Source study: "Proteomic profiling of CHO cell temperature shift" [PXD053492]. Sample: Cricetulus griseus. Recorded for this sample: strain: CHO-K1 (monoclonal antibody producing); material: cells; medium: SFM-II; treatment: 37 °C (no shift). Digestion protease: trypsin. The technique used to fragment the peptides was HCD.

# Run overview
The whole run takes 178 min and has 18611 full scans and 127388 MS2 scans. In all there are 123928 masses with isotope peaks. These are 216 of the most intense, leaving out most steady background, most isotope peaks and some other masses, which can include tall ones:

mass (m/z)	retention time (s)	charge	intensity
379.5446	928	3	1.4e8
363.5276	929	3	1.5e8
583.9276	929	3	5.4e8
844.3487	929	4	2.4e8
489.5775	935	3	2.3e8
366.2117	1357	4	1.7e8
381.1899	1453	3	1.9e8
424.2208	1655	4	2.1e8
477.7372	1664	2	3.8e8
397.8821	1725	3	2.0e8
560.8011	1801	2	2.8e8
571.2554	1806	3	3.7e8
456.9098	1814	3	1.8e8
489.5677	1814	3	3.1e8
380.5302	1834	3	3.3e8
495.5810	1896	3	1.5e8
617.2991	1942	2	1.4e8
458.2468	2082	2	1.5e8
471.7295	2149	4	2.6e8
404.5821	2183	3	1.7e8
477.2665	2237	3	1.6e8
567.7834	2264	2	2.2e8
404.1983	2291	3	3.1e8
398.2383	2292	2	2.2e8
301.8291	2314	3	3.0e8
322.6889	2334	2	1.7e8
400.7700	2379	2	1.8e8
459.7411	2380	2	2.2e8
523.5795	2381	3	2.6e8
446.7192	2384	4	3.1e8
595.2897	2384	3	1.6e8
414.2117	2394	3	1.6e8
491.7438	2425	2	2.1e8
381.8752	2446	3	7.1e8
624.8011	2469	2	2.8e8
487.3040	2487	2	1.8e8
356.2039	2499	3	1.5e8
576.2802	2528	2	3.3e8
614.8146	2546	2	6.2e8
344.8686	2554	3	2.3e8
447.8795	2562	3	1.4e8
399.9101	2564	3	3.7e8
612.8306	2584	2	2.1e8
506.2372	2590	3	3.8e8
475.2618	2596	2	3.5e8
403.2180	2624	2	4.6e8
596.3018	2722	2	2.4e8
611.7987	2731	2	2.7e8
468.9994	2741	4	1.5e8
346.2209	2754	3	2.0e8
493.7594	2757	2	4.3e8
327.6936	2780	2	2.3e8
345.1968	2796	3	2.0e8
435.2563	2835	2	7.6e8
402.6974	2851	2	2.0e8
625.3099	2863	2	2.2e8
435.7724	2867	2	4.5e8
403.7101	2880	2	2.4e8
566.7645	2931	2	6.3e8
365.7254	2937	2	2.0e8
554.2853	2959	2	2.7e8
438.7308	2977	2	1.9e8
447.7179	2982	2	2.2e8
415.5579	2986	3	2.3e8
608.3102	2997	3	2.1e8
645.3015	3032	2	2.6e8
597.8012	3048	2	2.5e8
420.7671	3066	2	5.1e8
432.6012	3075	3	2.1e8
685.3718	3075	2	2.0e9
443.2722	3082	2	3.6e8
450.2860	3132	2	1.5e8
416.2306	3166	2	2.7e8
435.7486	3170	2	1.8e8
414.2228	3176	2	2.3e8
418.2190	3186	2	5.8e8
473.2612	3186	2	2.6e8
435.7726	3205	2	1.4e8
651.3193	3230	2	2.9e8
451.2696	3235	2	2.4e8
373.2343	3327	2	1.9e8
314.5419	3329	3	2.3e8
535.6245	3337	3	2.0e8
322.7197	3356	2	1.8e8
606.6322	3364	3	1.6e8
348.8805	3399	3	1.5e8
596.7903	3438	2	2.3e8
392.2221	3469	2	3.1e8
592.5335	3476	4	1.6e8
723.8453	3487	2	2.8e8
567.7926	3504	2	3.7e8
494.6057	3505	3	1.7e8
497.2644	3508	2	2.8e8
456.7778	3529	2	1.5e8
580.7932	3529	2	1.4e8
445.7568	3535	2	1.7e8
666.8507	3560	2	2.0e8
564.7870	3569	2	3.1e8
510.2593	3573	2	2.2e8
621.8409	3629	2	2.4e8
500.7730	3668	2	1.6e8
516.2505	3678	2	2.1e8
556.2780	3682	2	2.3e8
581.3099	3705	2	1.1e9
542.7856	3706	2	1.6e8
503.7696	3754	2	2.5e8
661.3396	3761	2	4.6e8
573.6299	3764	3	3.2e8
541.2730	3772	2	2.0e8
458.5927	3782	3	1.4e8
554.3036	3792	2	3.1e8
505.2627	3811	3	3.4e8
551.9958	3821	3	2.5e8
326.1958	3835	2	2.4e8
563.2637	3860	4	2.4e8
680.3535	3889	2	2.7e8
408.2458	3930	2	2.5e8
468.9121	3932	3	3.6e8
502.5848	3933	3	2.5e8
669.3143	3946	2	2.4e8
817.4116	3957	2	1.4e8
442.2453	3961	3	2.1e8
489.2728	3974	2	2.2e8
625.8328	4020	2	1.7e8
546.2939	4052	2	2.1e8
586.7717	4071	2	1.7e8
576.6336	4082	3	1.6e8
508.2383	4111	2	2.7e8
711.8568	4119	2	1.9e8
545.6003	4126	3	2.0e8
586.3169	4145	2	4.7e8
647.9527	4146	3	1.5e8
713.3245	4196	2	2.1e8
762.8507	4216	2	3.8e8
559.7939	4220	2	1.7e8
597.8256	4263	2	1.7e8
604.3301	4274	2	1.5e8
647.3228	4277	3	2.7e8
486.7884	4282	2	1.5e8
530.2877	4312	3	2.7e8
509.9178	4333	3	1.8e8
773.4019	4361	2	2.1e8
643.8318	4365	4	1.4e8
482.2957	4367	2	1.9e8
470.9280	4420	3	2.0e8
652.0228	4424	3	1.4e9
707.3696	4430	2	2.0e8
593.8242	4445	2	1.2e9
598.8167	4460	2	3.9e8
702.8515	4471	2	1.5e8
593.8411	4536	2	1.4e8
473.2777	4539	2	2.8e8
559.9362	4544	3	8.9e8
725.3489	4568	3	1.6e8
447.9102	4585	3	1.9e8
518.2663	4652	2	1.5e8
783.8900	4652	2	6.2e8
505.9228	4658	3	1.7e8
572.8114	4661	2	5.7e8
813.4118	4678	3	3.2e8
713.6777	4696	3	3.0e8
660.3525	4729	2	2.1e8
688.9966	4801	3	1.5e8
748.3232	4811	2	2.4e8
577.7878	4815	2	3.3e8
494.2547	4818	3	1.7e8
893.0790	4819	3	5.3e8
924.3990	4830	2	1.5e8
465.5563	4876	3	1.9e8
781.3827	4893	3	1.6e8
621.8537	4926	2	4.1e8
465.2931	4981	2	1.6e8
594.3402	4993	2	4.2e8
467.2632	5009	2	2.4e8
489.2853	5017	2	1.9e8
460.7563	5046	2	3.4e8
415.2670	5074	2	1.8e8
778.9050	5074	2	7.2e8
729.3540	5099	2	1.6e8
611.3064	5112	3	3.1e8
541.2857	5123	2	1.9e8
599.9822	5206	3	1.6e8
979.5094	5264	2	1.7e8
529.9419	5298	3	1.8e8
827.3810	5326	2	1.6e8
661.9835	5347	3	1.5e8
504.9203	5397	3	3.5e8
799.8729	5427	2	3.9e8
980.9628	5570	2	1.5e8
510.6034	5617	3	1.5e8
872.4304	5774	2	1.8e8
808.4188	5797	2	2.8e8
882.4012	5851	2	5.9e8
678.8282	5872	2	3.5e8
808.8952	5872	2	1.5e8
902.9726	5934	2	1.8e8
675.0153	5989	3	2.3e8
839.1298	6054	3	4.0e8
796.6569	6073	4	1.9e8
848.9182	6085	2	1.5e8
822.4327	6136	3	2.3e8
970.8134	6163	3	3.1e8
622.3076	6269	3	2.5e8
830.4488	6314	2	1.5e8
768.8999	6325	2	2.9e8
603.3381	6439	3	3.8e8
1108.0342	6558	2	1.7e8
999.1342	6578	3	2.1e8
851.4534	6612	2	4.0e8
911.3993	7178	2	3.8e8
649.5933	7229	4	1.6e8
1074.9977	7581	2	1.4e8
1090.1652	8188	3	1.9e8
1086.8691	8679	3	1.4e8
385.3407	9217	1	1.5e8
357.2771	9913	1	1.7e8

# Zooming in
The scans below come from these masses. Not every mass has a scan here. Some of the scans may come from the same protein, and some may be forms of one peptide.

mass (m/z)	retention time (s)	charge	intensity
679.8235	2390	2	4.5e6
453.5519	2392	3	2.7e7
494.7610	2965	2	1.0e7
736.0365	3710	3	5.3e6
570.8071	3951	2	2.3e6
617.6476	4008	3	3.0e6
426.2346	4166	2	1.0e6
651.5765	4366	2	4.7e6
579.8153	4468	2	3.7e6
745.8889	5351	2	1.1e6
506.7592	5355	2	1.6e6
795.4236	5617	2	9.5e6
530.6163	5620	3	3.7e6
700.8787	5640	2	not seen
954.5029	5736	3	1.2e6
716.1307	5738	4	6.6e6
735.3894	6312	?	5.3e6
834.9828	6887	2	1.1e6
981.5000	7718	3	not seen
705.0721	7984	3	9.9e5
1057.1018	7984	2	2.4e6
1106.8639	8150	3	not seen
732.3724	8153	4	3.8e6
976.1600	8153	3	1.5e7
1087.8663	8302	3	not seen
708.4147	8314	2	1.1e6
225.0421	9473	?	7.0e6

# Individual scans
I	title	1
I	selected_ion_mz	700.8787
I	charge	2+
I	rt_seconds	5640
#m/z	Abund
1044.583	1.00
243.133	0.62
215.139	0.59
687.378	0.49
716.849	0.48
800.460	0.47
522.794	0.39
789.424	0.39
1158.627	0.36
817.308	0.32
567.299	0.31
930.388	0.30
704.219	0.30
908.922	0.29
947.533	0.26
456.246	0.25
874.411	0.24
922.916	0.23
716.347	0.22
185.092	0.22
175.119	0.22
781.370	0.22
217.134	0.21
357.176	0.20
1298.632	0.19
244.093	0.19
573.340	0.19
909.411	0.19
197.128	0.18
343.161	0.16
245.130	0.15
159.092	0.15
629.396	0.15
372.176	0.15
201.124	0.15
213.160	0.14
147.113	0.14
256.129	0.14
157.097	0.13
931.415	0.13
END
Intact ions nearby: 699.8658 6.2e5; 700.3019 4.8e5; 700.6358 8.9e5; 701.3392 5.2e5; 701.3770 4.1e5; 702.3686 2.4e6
Likeliest peptide: IENPFLNGEVIR (very strong)
Protein: 3-hydroxyacyl-CoA dehydrogenase type-2 (Hsd17b10, G3H7U0)
Peaks accounted for:
* 1044.583 = y9
* 243.133 = b2
* 215.139 = a2
* 687.378 = y6
* 800.460 = y7
* 522.794 = y9 2+
* 1158.627 = y10
* 947.533 = y8
* 175.119 = y1
* 217.134 = PF-CO internal
* 357.176 = b3
* 244.093 = EN internal
* 573.340 = y5
* 245.130 = PF internal
* 213.160 = VI internal

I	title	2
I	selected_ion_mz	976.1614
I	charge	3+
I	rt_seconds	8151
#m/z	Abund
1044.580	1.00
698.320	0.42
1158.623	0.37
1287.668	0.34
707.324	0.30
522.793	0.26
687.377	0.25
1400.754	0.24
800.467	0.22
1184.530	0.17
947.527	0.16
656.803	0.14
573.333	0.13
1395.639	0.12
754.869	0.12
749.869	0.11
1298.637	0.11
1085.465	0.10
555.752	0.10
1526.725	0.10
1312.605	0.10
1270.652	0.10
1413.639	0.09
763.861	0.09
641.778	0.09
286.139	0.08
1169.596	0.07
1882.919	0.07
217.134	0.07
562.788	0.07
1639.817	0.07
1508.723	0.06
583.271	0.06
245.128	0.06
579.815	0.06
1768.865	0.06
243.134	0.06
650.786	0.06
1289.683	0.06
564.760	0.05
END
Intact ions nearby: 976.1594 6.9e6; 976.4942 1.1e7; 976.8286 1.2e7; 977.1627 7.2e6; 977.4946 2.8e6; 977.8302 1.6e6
Against scan 1, the neutral mass is about 1525.72 Da heavier. Recurring here: scan 1's y5, y6, y7, y8, y9, y9 2+ and y10. Shifted by that mass: that scan's b2 to 1768.865 (b16 here).
Likeliest peptide: LGDPAEYAHMVQTIIENPFLNGEVIR (very strong)
Protein: 3-hydroxyacyl-CoA dehydrogenase type-2 (Hsd17b10, G3H7U0)
Peaks accounted for:
* 1044.580 = y9
* 698.320 = b13-H2O 2+
* 1158.623 = y10
* 1287.668 = y11
* 707.324 = b13 2+
* 522.793 = y9 2+
* 687.377 = y6
* 1400.754 = y12
* 800.467 = y7
* 1184.530 = b11
* 947.527 = y8
* 656.803 = b12 2+
* 573.333 = y5
* 1395.639 = b13-H2O
* 754.869 = b14-H2O 2+
* 1085.465 = b10
* 1526.725 = b14
* 1312.605 = b12
* 1270.652 = y11-NH3
* 1413.639 = b13
* 763.861 = b14 2+
* 286.139 = b3
* 217.134 = PF-CO internal
* 1639.817 = b15
* 1508.723 = b14-H2O
* 583.271 = b6
* 245.128 = PF internal
* 579.815 = y10 2+
* 1768.865 = b16
* 243.134 = IE internal

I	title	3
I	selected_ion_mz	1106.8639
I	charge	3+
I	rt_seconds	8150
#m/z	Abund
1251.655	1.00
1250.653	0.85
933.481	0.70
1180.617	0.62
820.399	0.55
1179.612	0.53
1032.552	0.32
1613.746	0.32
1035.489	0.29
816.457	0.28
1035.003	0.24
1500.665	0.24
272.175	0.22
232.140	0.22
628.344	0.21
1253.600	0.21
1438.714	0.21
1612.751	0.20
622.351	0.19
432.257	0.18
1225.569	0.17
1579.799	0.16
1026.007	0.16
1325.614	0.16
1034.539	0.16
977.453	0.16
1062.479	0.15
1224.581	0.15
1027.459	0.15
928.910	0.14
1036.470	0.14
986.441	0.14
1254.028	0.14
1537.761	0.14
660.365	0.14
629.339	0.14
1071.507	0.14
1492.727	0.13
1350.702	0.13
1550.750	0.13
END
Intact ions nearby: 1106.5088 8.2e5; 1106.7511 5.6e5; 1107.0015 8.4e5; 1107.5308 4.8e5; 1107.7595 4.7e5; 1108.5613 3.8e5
Likeliest peptide: WLEDSLDHTDSSLLQDNVAFVLC(cam)LDTVGR (strong)
Protein: BOS complex subunit NCLN (I79_013824, G3HSJ1)
Peaks accounted for:
* 1251.655 = y11 iso1
* 1250.653 = y11
* 933.481 = y8
* 1180.617 = y10 iso1
* 820.399 = y7
* 1179.612 = y10
* 1032.552 = y9
* 1613.746 = b14 iso1
* 272.175 = a2
* 232.140 = y2
* 1612.751 = b14
* 432.257 = y4
* 660.365 = y6

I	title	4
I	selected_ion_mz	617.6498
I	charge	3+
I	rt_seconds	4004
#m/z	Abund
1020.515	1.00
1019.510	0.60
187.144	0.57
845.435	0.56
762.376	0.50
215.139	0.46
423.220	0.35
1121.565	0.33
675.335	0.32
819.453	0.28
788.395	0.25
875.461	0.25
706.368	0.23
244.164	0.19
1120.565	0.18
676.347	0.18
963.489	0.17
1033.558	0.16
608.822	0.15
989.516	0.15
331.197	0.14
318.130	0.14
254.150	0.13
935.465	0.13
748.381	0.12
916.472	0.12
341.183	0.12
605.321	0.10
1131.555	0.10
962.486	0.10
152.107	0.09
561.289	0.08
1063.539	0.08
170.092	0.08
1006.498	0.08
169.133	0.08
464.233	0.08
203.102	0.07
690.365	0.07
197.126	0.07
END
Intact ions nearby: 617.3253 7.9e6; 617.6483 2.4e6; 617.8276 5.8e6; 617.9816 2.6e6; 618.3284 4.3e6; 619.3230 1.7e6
Likeliest peptide: KLGESC(cam)LFAPANVTSEK (strong)
Protein: 3-hydroxyacyl-CoA dehydrogenase type-2 (Hsd17b10, G3H7U0)
Peaks accounted for:
* 845.435 = y8
* 423.220 = y8 2+
* 788.395 = b7
* 318.130 = TSE internal
* 935.465 = b8
* 748.381 = y7
* 916.472 = y9
* 1063.539 = y10
* 1006.498 = b9
* 464.233 = y4

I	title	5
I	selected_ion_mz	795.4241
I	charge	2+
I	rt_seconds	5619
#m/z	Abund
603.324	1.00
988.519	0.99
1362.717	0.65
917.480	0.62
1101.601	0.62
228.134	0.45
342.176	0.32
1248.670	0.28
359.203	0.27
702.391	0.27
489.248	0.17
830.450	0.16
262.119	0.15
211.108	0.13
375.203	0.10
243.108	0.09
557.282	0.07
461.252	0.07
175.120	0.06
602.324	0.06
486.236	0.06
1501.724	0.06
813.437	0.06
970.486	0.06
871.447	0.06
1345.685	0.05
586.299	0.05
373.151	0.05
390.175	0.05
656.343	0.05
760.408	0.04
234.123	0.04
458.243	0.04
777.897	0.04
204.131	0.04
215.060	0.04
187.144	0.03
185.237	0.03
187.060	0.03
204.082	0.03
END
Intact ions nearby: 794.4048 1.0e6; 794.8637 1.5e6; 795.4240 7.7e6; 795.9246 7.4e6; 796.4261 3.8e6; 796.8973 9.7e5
Likeliest peptide: VQNFLASQVPFPSR (very strong)
Protein: 3-hydroxyacyl-CoA dehydrogenase type-2 (Hsd17b10, G3H7U0)
Peaks accounted for:
* 603.324 = y5
* 988.519 = y9
* 1362.717 = y12
* 917.480 = y8
* 1101.601 = y10
* 228.134 = b2
* 342.176 = b3
* 1248.670 = y11
* 359.203 = y3
* 702.391 = y6
* 489.248 = b4
* 830.450 = y7
* 262.119 = NF internal
* 211.108 = b2-NH3
* 375.203 = NFL internal
* 243.108 = QN internal
* 461.252 = a4
* 175.120 = y1
* 602.324 = b5
* 1345.685 = y12-NH3
* 586.299 = y5-NH3
* 390.175 = QNF internal
* 656.343 = b6-NH3
* 234.123 = NF-CO internal

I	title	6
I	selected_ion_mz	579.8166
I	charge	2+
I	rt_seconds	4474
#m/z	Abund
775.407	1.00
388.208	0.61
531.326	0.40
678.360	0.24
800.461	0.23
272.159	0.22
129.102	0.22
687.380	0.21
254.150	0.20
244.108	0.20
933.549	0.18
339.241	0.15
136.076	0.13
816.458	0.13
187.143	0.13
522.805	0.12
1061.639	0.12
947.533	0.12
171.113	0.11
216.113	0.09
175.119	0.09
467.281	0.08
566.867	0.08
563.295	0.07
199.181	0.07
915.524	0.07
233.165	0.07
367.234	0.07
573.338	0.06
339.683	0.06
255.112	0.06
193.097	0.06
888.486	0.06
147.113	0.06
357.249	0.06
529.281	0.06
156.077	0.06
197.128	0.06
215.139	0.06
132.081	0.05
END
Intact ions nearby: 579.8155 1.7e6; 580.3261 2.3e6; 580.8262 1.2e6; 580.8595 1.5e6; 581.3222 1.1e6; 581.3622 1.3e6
Against scan 1, the neutral mass is about 242.12 Da lighter. Shared peaks include that scan's y1, y5, y6, y7, y8 and y9 2+.
Likeliest peptide: NPFLNGEVIR (strong)
Protein: 3-hydroxyacyl-CoA dehydrogenase type-2 (Hsd17b10, G3H7U0)
Peaks accounted for:
* 800.461 = y7
* 687.380 = y6
* 522.805 = y9 2+
* 947.533 = y8
* 175.119 = y1
* 573.338 = y5

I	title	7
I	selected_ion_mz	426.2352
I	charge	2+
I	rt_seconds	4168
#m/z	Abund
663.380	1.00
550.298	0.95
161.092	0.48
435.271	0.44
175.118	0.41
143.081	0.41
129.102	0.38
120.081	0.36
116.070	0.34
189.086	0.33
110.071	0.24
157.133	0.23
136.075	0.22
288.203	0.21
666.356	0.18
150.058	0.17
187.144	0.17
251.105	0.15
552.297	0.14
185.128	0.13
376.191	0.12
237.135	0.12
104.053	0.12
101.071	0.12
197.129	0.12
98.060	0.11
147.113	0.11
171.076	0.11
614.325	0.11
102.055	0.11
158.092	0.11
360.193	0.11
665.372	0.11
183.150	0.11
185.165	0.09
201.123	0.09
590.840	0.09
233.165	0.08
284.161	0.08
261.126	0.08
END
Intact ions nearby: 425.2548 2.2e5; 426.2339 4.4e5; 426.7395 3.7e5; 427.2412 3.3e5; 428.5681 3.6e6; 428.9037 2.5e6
Likeliest peptide: STLDFIR (very strong)
Protein: LOW QUALITY PROTEIN: A-kinase anchor protein 17A-like (LOC113838541, A0A9J7GQX7)
Peaks accounted for:
* 663.380 = y5
* 550.298 = y4
* 161.092 = a2
* 435.271 = y3
* 175.118 = y1
* 120.081 = F immonium
* 189.086 = b2
* 288.203 = y2
* 171.076 = b2-H2O
* 158.092 = y1-NH3
* 284.161 = b3-H2O

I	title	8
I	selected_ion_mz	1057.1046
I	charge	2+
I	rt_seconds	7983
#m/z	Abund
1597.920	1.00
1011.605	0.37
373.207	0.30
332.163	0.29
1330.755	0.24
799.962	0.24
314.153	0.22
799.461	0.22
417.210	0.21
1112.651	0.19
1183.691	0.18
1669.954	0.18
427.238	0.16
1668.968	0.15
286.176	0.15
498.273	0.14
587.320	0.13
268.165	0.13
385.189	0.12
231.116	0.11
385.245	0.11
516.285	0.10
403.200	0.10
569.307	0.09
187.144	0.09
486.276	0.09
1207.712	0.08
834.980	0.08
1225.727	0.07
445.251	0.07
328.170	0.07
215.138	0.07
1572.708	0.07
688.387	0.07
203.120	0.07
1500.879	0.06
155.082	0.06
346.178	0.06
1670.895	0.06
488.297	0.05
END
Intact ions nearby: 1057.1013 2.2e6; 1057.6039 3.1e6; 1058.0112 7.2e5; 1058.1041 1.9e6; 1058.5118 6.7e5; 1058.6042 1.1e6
Likeliest peptide: VMTIAPGLFATPLLTTLPEK (very strong)
Protein: 3-hydroxyacyl-CoA dehydrogenase type-2 (Hsd17b10, G3H7U0)
Peaks accounted for:
* 1597.920 = y15
* 1011.605 = y9
* 373.207 = y3
* 332.163 = b3
* 1330.755 = y12
* 799.962 = y15 2+ iso1
* 314.153 = b3-H2O
* 799.461 = y15 2+
* 417.210 = FATP internal
* 1112.651 = y10
* 1183.691 = y11
* 427.238 = b4-H2O
* 1668.968 = y16
* 286.176 = TIA internal
* 498.273 = b5-H2O
* 587.320 = PGLFAT internal
* 268.165 = PGL internal
* 231.116 = b2
* 516.285 = b5
* 187.144 = TI-CO internal
* 834.980 = y16 2+
* 445.251 = b4
* 328.170 = MTI-H2O internal
* 215.138 = TI internal
* 688.387 = y6
* 203.120 = a2
* 1500.879 = y14
* 155.082 = PG internal
* 346.178 = MTI internal

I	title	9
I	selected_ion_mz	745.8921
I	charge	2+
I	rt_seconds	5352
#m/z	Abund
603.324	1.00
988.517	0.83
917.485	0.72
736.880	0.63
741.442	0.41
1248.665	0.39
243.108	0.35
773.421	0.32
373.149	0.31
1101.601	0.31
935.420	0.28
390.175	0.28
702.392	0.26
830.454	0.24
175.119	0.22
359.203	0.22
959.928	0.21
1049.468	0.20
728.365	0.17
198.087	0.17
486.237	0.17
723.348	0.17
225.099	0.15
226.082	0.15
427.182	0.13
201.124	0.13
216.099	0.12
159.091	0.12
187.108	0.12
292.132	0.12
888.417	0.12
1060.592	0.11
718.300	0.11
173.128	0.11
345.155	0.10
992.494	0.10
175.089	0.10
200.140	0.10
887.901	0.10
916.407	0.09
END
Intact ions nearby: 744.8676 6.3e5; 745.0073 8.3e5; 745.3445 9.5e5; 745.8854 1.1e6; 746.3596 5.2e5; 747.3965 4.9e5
Compared with scan 5, the neutral mass is about 99.06 Da lighter. Recurring here: that scan's y3, y5, y6, y7, y8, y9, y10 and y11. Shifted by that mass: scan 5's b3 to 243.108 (b2 here), b4 to 390.175 (b3 here).
Likeliest peptide: QNFLASQVPFPSR (very strong)
Protein: 3-hydroxyacyl-CoA dehydrogenase type-2 (Hsd17b10, G3H7U0)
Peaks accounted for:
* 603.324 = y5
* 988.517 = y9
* 917.485 = y8
* 736.880 = precursor-H2O 2+
* 1248.665 = y11
* 243.108 = b2
* 373.149 = b3-NH3
* 1101.601 = y10
* 390.175 = b3
* 702.392 = y6
* 830.454 = y7
* 175.119 = y1
* 359.203 = y3
* 198.087 = SQ-H2O internal
* 486.237 = b4-NH3
* 225.099 = b2-H2O
* 226.082 = b2-NH3
* 216.099 = SQ internal

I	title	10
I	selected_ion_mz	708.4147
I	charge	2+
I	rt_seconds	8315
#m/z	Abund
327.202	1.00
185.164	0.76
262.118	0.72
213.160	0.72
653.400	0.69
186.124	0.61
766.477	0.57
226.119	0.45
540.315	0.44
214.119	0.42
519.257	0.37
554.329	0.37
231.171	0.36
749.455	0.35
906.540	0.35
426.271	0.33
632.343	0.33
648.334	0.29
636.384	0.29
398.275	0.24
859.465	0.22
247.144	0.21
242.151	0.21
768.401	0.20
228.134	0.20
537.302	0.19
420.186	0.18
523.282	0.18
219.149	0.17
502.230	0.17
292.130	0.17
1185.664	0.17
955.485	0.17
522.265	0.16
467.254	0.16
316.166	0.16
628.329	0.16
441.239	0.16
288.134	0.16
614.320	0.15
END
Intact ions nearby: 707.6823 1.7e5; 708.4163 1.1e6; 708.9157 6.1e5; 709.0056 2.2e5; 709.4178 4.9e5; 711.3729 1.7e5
Likeliest peptide: VLNVNLLGTFNVI (very strong)
Protein: 3-hydroxyacyl-CoA dehydrogenase type-2 (Hsd17b10, G3H7U0)
Peaks accounted for:
* 327.202 = b3
* 185.164 = a2
* 262.118 = FN internal
* 213.160 = b2
* 653.400 = b6
* 186.124 = NV-CO internal
* 766.477 = b7
* 540.315 = b5
* 214.119 = NV internal
* 231.171 = y2
* 749.455 = b7-NH3
* 906.540 = b9-H2O
* 426.271 = b4
* 632.343 = y6-H2O
* 398.275 = a4
* 228.134 = LN internal
* 420.186 = GTFN internal
* 1185.664 = b11

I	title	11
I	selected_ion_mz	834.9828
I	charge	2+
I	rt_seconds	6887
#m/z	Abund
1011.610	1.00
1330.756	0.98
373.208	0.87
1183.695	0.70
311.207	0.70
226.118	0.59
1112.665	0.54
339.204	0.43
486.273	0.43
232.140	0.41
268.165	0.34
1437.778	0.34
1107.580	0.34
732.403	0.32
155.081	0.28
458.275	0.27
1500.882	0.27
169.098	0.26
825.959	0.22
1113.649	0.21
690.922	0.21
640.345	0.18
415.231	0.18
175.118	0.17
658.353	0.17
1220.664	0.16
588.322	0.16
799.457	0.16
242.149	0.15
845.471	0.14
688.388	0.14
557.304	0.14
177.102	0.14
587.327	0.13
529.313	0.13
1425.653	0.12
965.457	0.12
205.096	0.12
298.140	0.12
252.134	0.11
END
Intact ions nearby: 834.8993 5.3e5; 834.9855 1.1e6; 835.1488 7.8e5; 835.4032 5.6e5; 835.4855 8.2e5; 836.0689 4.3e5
Against scan 8, the neutral mass is about 444.24 Da lighter. The peaks in common include scan 8's y3, y6, y9, y10, y12, y14 and y15 2+.
Likeliest peptide: APGLFATPLLTTLPEK (very strong)
Protein: 3-hydroxyacyl-CoA dehydrogenase type-2 (Hsd17b10, G3H7U0)
Peaks accounted for:
* 1011.610 = y9
* 1330.756 = y12
* 373.208 = y3
* 1183.695 = b12
* 311.207 = a4
* 226.118 = b3
* 1112.665 = y10
* 339.204 = b4
* 486.273 = b5
* 268.165 = PGL internal
* 155.081 = PG internal
* 458.275 = a5
* 1500.882 = y14
* 169.098 = b2
* 640.345 = b7-H2O
* 415.231 = PGLF internal
* 658.353 = b7
* 799.457 = y15 2+
* 688.388 = y6
* 557.304 = b6
* 529.313 = a6

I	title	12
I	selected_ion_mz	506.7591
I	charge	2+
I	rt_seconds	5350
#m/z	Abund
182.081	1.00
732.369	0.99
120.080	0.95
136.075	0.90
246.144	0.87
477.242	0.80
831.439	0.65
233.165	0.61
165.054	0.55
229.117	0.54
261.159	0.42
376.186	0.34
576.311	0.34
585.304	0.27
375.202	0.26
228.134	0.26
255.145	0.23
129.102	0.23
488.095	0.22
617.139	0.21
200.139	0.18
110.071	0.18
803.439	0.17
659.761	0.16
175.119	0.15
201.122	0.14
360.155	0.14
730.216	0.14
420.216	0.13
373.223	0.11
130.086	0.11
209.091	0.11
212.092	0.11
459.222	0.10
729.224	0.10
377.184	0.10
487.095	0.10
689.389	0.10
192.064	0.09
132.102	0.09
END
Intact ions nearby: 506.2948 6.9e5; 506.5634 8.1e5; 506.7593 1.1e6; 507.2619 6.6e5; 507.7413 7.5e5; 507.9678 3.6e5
Likeliest peptide: KPFPDFVY (strong)
Protein: Dihydropyrimidinase-related protein 2 (Dpysl2, A0A9J7HDF5)
Peaks accounted for:
* 182.081 = y1
* 732.369 = b6
* 120.080 = F immonium
* 136.075 = Y immonium
* 831.439 = b7
* 585.304 = b5
* 803.439 = a7
* 360.155 = FPD internal
* 373.223 = b3
* 459.222 = PDFV internal

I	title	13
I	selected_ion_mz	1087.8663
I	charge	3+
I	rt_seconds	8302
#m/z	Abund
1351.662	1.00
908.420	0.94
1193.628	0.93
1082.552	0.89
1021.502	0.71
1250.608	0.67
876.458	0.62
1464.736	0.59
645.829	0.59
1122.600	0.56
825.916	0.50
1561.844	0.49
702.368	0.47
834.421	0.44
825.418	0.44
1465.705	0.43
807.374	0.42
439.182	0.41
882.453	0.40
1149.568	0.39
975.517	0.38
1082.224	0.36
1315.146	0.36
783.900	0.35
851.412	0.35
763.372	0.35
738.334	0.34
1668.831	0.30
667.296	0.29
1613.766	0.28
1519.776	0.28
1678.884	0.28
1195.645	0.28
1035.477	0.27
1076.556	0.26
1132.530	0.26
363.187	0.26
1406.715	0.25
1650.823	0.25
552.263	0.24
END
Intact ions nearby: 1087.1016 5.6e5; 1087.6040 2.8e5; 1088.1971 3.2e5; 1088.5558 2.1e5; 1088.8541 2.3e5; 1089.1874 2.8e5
Likeliest peptide: WLEDSLDHTDSSLLQDNVAFVLCLDTVGR (weak)
Protein: BOS complex subunit NCLN (I79_013824, G3HSJ1), if the peptide is right
Peaks accounted for:
* 1193.628 = y11
* 1250.608 = y23-H2O 2+
* 876.458 = y8
* 1122.600 = y10
* 825.916 = y15 2+ iso1
* 825.418 = y15 2+
* 975.517 = y9
* 763.372 = y7

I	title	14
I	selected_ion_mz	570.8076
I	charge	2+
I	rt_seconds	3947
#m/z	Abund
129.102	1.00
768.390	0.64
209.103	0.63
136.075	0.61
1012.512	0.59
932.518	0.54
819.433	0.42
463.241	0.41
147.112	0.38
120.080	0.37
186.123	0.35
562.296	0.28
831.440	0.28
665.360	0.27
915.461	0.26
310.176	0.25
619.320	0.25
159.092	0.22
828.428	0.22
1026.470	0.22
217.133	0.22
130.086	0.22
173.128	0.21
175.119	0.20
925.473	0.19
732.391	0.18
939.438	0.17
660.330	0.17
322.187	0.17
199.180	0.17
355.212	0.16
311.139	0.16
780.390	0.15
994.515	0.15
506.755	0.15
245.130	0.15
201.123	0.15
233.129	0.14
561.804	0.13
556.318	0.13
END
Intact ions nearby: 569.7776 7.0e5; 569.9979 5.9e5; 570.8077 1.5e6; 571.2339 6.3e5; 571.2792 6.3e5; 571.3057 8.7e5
Likeliest peptide: KPFPDFVYK (very strong)
Protein: Dihydropyrimidinase-related protein 2 (Dpysl2, A0A9J7HDF5)
Peaks accounted for:
* 129.102 = y1-H2O
* 768.390 = y6
* 136.075 = Y immonium
* 1012.512 = y8
* 147.112 = y1
* 120.080 = F immonium
* 562.296 = precursor-NH3 2+
* 831.440 = b7
* 915.461 = y7
* 310.176 = y2
* 130.086 = y1-NH3
* 355.212 = b3-H2O
* 506.755 = y8 2+
* 561.804 = precursor-H2O 2+
* 556.318 = y4

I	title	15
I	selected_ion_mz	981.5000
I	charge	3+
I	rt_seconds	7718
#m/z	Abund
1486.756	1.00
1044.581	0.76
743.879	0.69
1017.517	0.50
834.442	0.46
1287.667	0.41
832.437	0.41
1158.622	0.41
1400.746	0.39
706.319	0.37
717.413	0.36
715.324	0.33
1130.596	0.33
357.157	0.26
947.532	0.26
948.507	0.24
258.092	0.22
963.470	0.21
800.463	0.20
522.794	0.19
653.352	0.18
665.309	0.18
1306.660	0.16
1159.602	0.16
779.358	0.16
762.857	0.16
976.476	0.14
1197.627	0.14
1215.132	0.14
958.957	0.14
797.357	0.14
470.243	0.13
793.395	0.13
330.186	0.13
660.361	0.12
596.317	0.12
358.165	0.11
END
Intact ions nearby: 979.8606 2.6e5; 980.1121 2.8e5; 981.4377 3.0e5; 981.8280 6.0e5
Against scan 2, this peptide measures about 16.02 Da heavier. Recurring here: scan 2's y7, y8, y9, y9 2+, y10, y11 and y12. Shifted by that mass, divided by the ion's charge: scan 2's b13 2+ to 715.324.
Likeliest peptide: LGDPAEYAHM(ox)VQTIIENPFLNGEVIR (strong)
Protein: 3-hydroxyacyl-CoA dehydrogenase type-2 (Hsd17b10, G3H7U0)
Peaks accounted for:
* 1044.581 = y9
* 1287.667 = y11
* 1158.622 = y10
* 1400.746 = y12
* 706.319 = b13-H2O 2+
* 715.324 = b13 2+
* 947.532 = y8
* 800.463 = y7
* 522.794 = y9 2+
* 762.857 = b14-H2O 2+

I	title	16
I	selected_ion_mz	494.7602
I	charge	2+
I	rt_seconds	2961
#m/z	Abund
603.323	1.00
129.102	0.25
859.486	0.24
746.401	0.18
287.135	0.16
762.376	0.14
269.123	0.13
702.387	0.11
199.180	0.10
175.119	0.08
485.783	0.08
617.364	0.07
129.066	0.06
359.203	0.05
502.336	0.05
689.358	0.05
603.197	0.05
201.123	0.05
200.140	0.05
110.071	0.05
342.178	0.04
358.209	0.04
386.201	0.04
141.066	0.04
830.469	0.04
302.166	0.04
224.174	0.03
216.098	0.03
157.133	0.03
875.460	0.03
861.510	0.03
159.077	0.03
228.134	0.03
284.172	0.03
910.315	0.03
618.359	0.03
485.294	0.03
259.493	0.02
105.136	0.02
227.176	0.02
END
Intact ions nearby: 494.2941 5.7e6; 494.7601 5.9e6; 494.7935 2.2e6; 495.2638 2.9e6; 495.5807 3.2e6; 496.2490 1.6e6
Relative to scan 9, the neutral mass is about 502.26 Da lighter. Recurring here: scan 9's y1, y3, y5 and y6.
Likeliest peptide: ASQVPFPSR (very strong)
Protein: 3-hydroxyacyl-CoA dehydrogenase type-2 (Hsd17b10, G3H7U0)
Peaks accounted for:
* 603.323 = y5
* 287.135 = b3
* 269.123 = b3-H2O
* 702.387 = y6
* 175.119 = y1
* 359.203 = y3
* 200.140 = QV-CO internal
* 342.178 = y3-NH3
* 358.209 = a4
* 386.201 = b4
* 141.066 = b2-H2O
* 302.166 = y5 2+
* 216.098 = SQ internal
* 159.077 = b2
* 228.134 = QV internal

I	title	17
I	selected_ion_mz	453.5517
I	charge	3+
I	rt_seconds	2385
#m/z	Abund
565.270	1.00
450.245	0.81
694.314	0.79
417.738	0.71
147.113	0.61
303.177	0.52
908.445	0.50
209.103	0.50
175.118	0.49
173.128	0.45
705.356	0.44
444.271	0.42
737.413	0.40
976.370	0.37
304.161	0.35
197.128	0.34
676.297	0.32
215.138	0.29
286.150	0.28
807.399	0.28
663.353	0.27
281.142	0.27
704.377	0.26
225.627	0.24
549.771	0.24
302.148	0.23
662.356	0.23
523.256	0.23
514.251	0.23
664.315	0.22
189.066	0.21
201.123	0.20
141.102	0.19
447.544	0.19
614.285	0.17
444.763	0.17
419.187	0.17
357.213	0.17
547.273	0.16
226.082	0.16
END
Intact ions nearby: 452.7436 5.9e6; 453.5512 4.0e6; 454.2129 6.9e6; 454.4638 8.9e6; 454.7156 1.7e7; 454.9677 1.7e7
Likeliest peptide: NQAHTLEDFQR (very strong)
Protein: 3-hydroxyacyl-CoA dehydrogenase type-2 (Hsd17b10, G3H7U0)
Peaks accounted for:
* 565.270 = y4
* 450.245 = y3
* 694.314 = y5
* 303.177 = y2
* 908.445 = y7
* 209.103 = AH internal
* 175.118 = y1
* 197.128 = TL-H2O internal
* 676.297 = y5-H2O
* 215.138 = TL internal
* 286.150 = a3
* 807.399 = y6
* 225.627 = y3 2+
* 549.771 = y9-H2O 2+
* 523.256 = y8 2+
* 514.251 = y8-H2O 2+
* 447.544 = precursor-H2O 3+
* 614.285 = y10-NH3 2+
* 226.082 = b2-NH3

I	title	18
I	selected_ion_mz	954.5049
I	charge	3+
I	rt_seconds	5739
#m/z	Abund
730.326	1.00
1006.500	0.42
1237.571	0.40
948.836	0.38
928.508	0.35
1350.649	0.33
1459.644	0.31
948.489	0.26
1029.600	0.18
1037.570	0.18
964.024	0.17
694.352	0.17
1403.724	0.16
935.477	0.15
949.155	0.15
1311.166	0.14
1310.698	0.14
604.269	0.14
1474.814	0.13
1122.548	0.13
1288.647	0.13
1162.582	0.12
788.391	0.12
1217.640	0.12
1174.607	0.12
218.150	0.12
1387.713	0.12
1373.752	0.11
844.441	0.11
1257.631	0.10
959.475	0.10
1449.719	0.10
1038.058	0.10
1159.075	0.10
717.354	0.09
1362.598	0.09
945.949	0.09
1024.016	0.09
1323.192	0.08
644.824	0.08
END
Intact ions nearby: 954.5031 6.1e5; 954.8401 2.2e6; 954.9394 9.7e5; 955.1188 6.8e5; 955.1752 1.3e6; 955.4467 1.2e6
Relative to scan 4, this peptide measures about 1010.57 Da heavier. Recurring here: scan 4's b7, b8 and b9. Shifted by that mass, divided by the ion's charge: that scan's y4 to 1474.814 (y14 here), y8 2+ to 928.508 (y18 2+ here).
Likeliest peptide: KLGESC(cam)LFAPANVTSEKDVQAALTLAK (strong)
Protein: 3-hydroxyacyl-CoA dehydrogenase type-2 (Hsd17b10, G3H7U0)
Peaks accounted for:
* 1006.500 = b9
* 948.836 = precursor-NH3 3+
* 928.508 = y18 2+
* 948.489 = precursor-H2O 3+
* 1029.600 = y10
* 1037.570 = y20 2+
* 964.024 = y19 2+
* 694.352 = b13 2+
* 935.477 = b8
* 1474.814 = y14
* 1288.647 = b12
* 788.391 = b7
* 1217.640 = y23 2+
* 1174.607 = b11
* 218.150 = y2
* 1387.713 = b13
* 1373.752 = y13
* 1257.631 = b24-NH3 2+
* 1159.075 = b22 2+
* 1024.016 = b19 2+
* 644.824 = b12 2+

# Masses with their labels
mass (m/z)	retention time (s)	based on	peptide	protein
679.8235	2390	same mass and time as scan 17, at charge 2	NQAHTLEDFQR	Hsd17b10
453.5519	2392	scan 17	NQAHTLEDFQR	Hsd17b10
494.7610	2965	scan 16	ASQVPFPSR	Hsd17b10
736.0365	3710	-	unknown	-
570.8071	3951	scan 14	KPFPDFVYK	Dpysl2
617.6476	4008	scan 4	KLGESC(cam)LFAPANVTSEK	Hsd17b10
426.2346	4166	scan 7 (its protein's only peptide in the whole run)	STLDFIR	LOW QUALITY PROTEIN: A-kinase anchor protein 17A-like (A0A9J7GQX7) (rests on one peptide)
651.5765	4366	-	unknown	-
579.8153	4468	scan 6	NPFLNGEVIR	Hsd17b10
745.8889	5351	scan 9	QNFLASQVPFPSR	Hsd17b10
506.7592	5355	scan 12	KPFPDFVY	Dpysl2
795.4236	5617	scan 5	VQNFLASQVPFPSR	Hsd17b10
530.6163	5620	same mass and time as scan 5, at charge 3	VQNFLASQVPFPSR	Hsd17b10
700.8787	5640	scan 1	IENPFLNGEVIR	Hsd17b10
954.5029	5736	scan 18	KLGESC(cam)LFAPANVTSEKDVQAALTLAK	Hsd17b10
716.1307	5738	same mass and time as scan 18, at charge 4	KLGESC(cam)LFAPANVTSEKDVQAALTLAK	Hsd17b10
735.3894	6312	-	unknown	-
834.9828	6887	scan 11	APGLFATPLLTTLPEK	Hsd17b10
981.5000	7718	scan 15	LGDPAEYAHM(ox)VQTIIENPFLNGEVIR	Hsd17b10
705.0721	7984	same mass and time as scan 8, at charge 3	VMTIAPGLFATPLLTTLPEK	Hsd17b10
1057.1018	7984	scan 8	VMTIAPGLFATPLLTTLPEK	Hsd17b10
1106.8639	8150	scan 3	WLEDSLDHTDSSLLQDNVAFVLC(cam)LDTVGR	BOS complex subunit NCLN (G3HSJ1)
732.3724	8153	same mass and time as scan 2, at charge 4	LGDPAEYAHMVQTIIENPFLNGEVIR	Hsd17b10
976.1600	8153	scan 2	LGDPAEYAHMVQTIIENPFLNGEVIR	Hsd17b10
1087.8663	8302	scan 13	WLEDSLDHTDSSLLQDNVAFVLCLDTVGR (uncertain)	BOS complex subunit NCLN (G3HSJ1), if the peptide is right
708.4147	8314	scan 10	VLNVNLLGTFNVI	Hsd17b10
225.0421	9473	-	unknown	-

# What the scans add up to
- Scans 1, 2, 4, 5, 6, 8, 9, 10, 11, 15, 16, 17 and 18: 12 peptides of 3-hydroxyacyl-CoA dehydrogenase type-2 (Hsd17b10, G3H7U0). These scans cover residues 53-79, 106-129 and 193-252 of its 261 residues.
- Scans 12 and 14: 2 peptides of Dihydropyrimidinase-related protein 2 (Dpysl2, A0A9J7HDF5). These scans cover residues 573-581 of its 673 residues.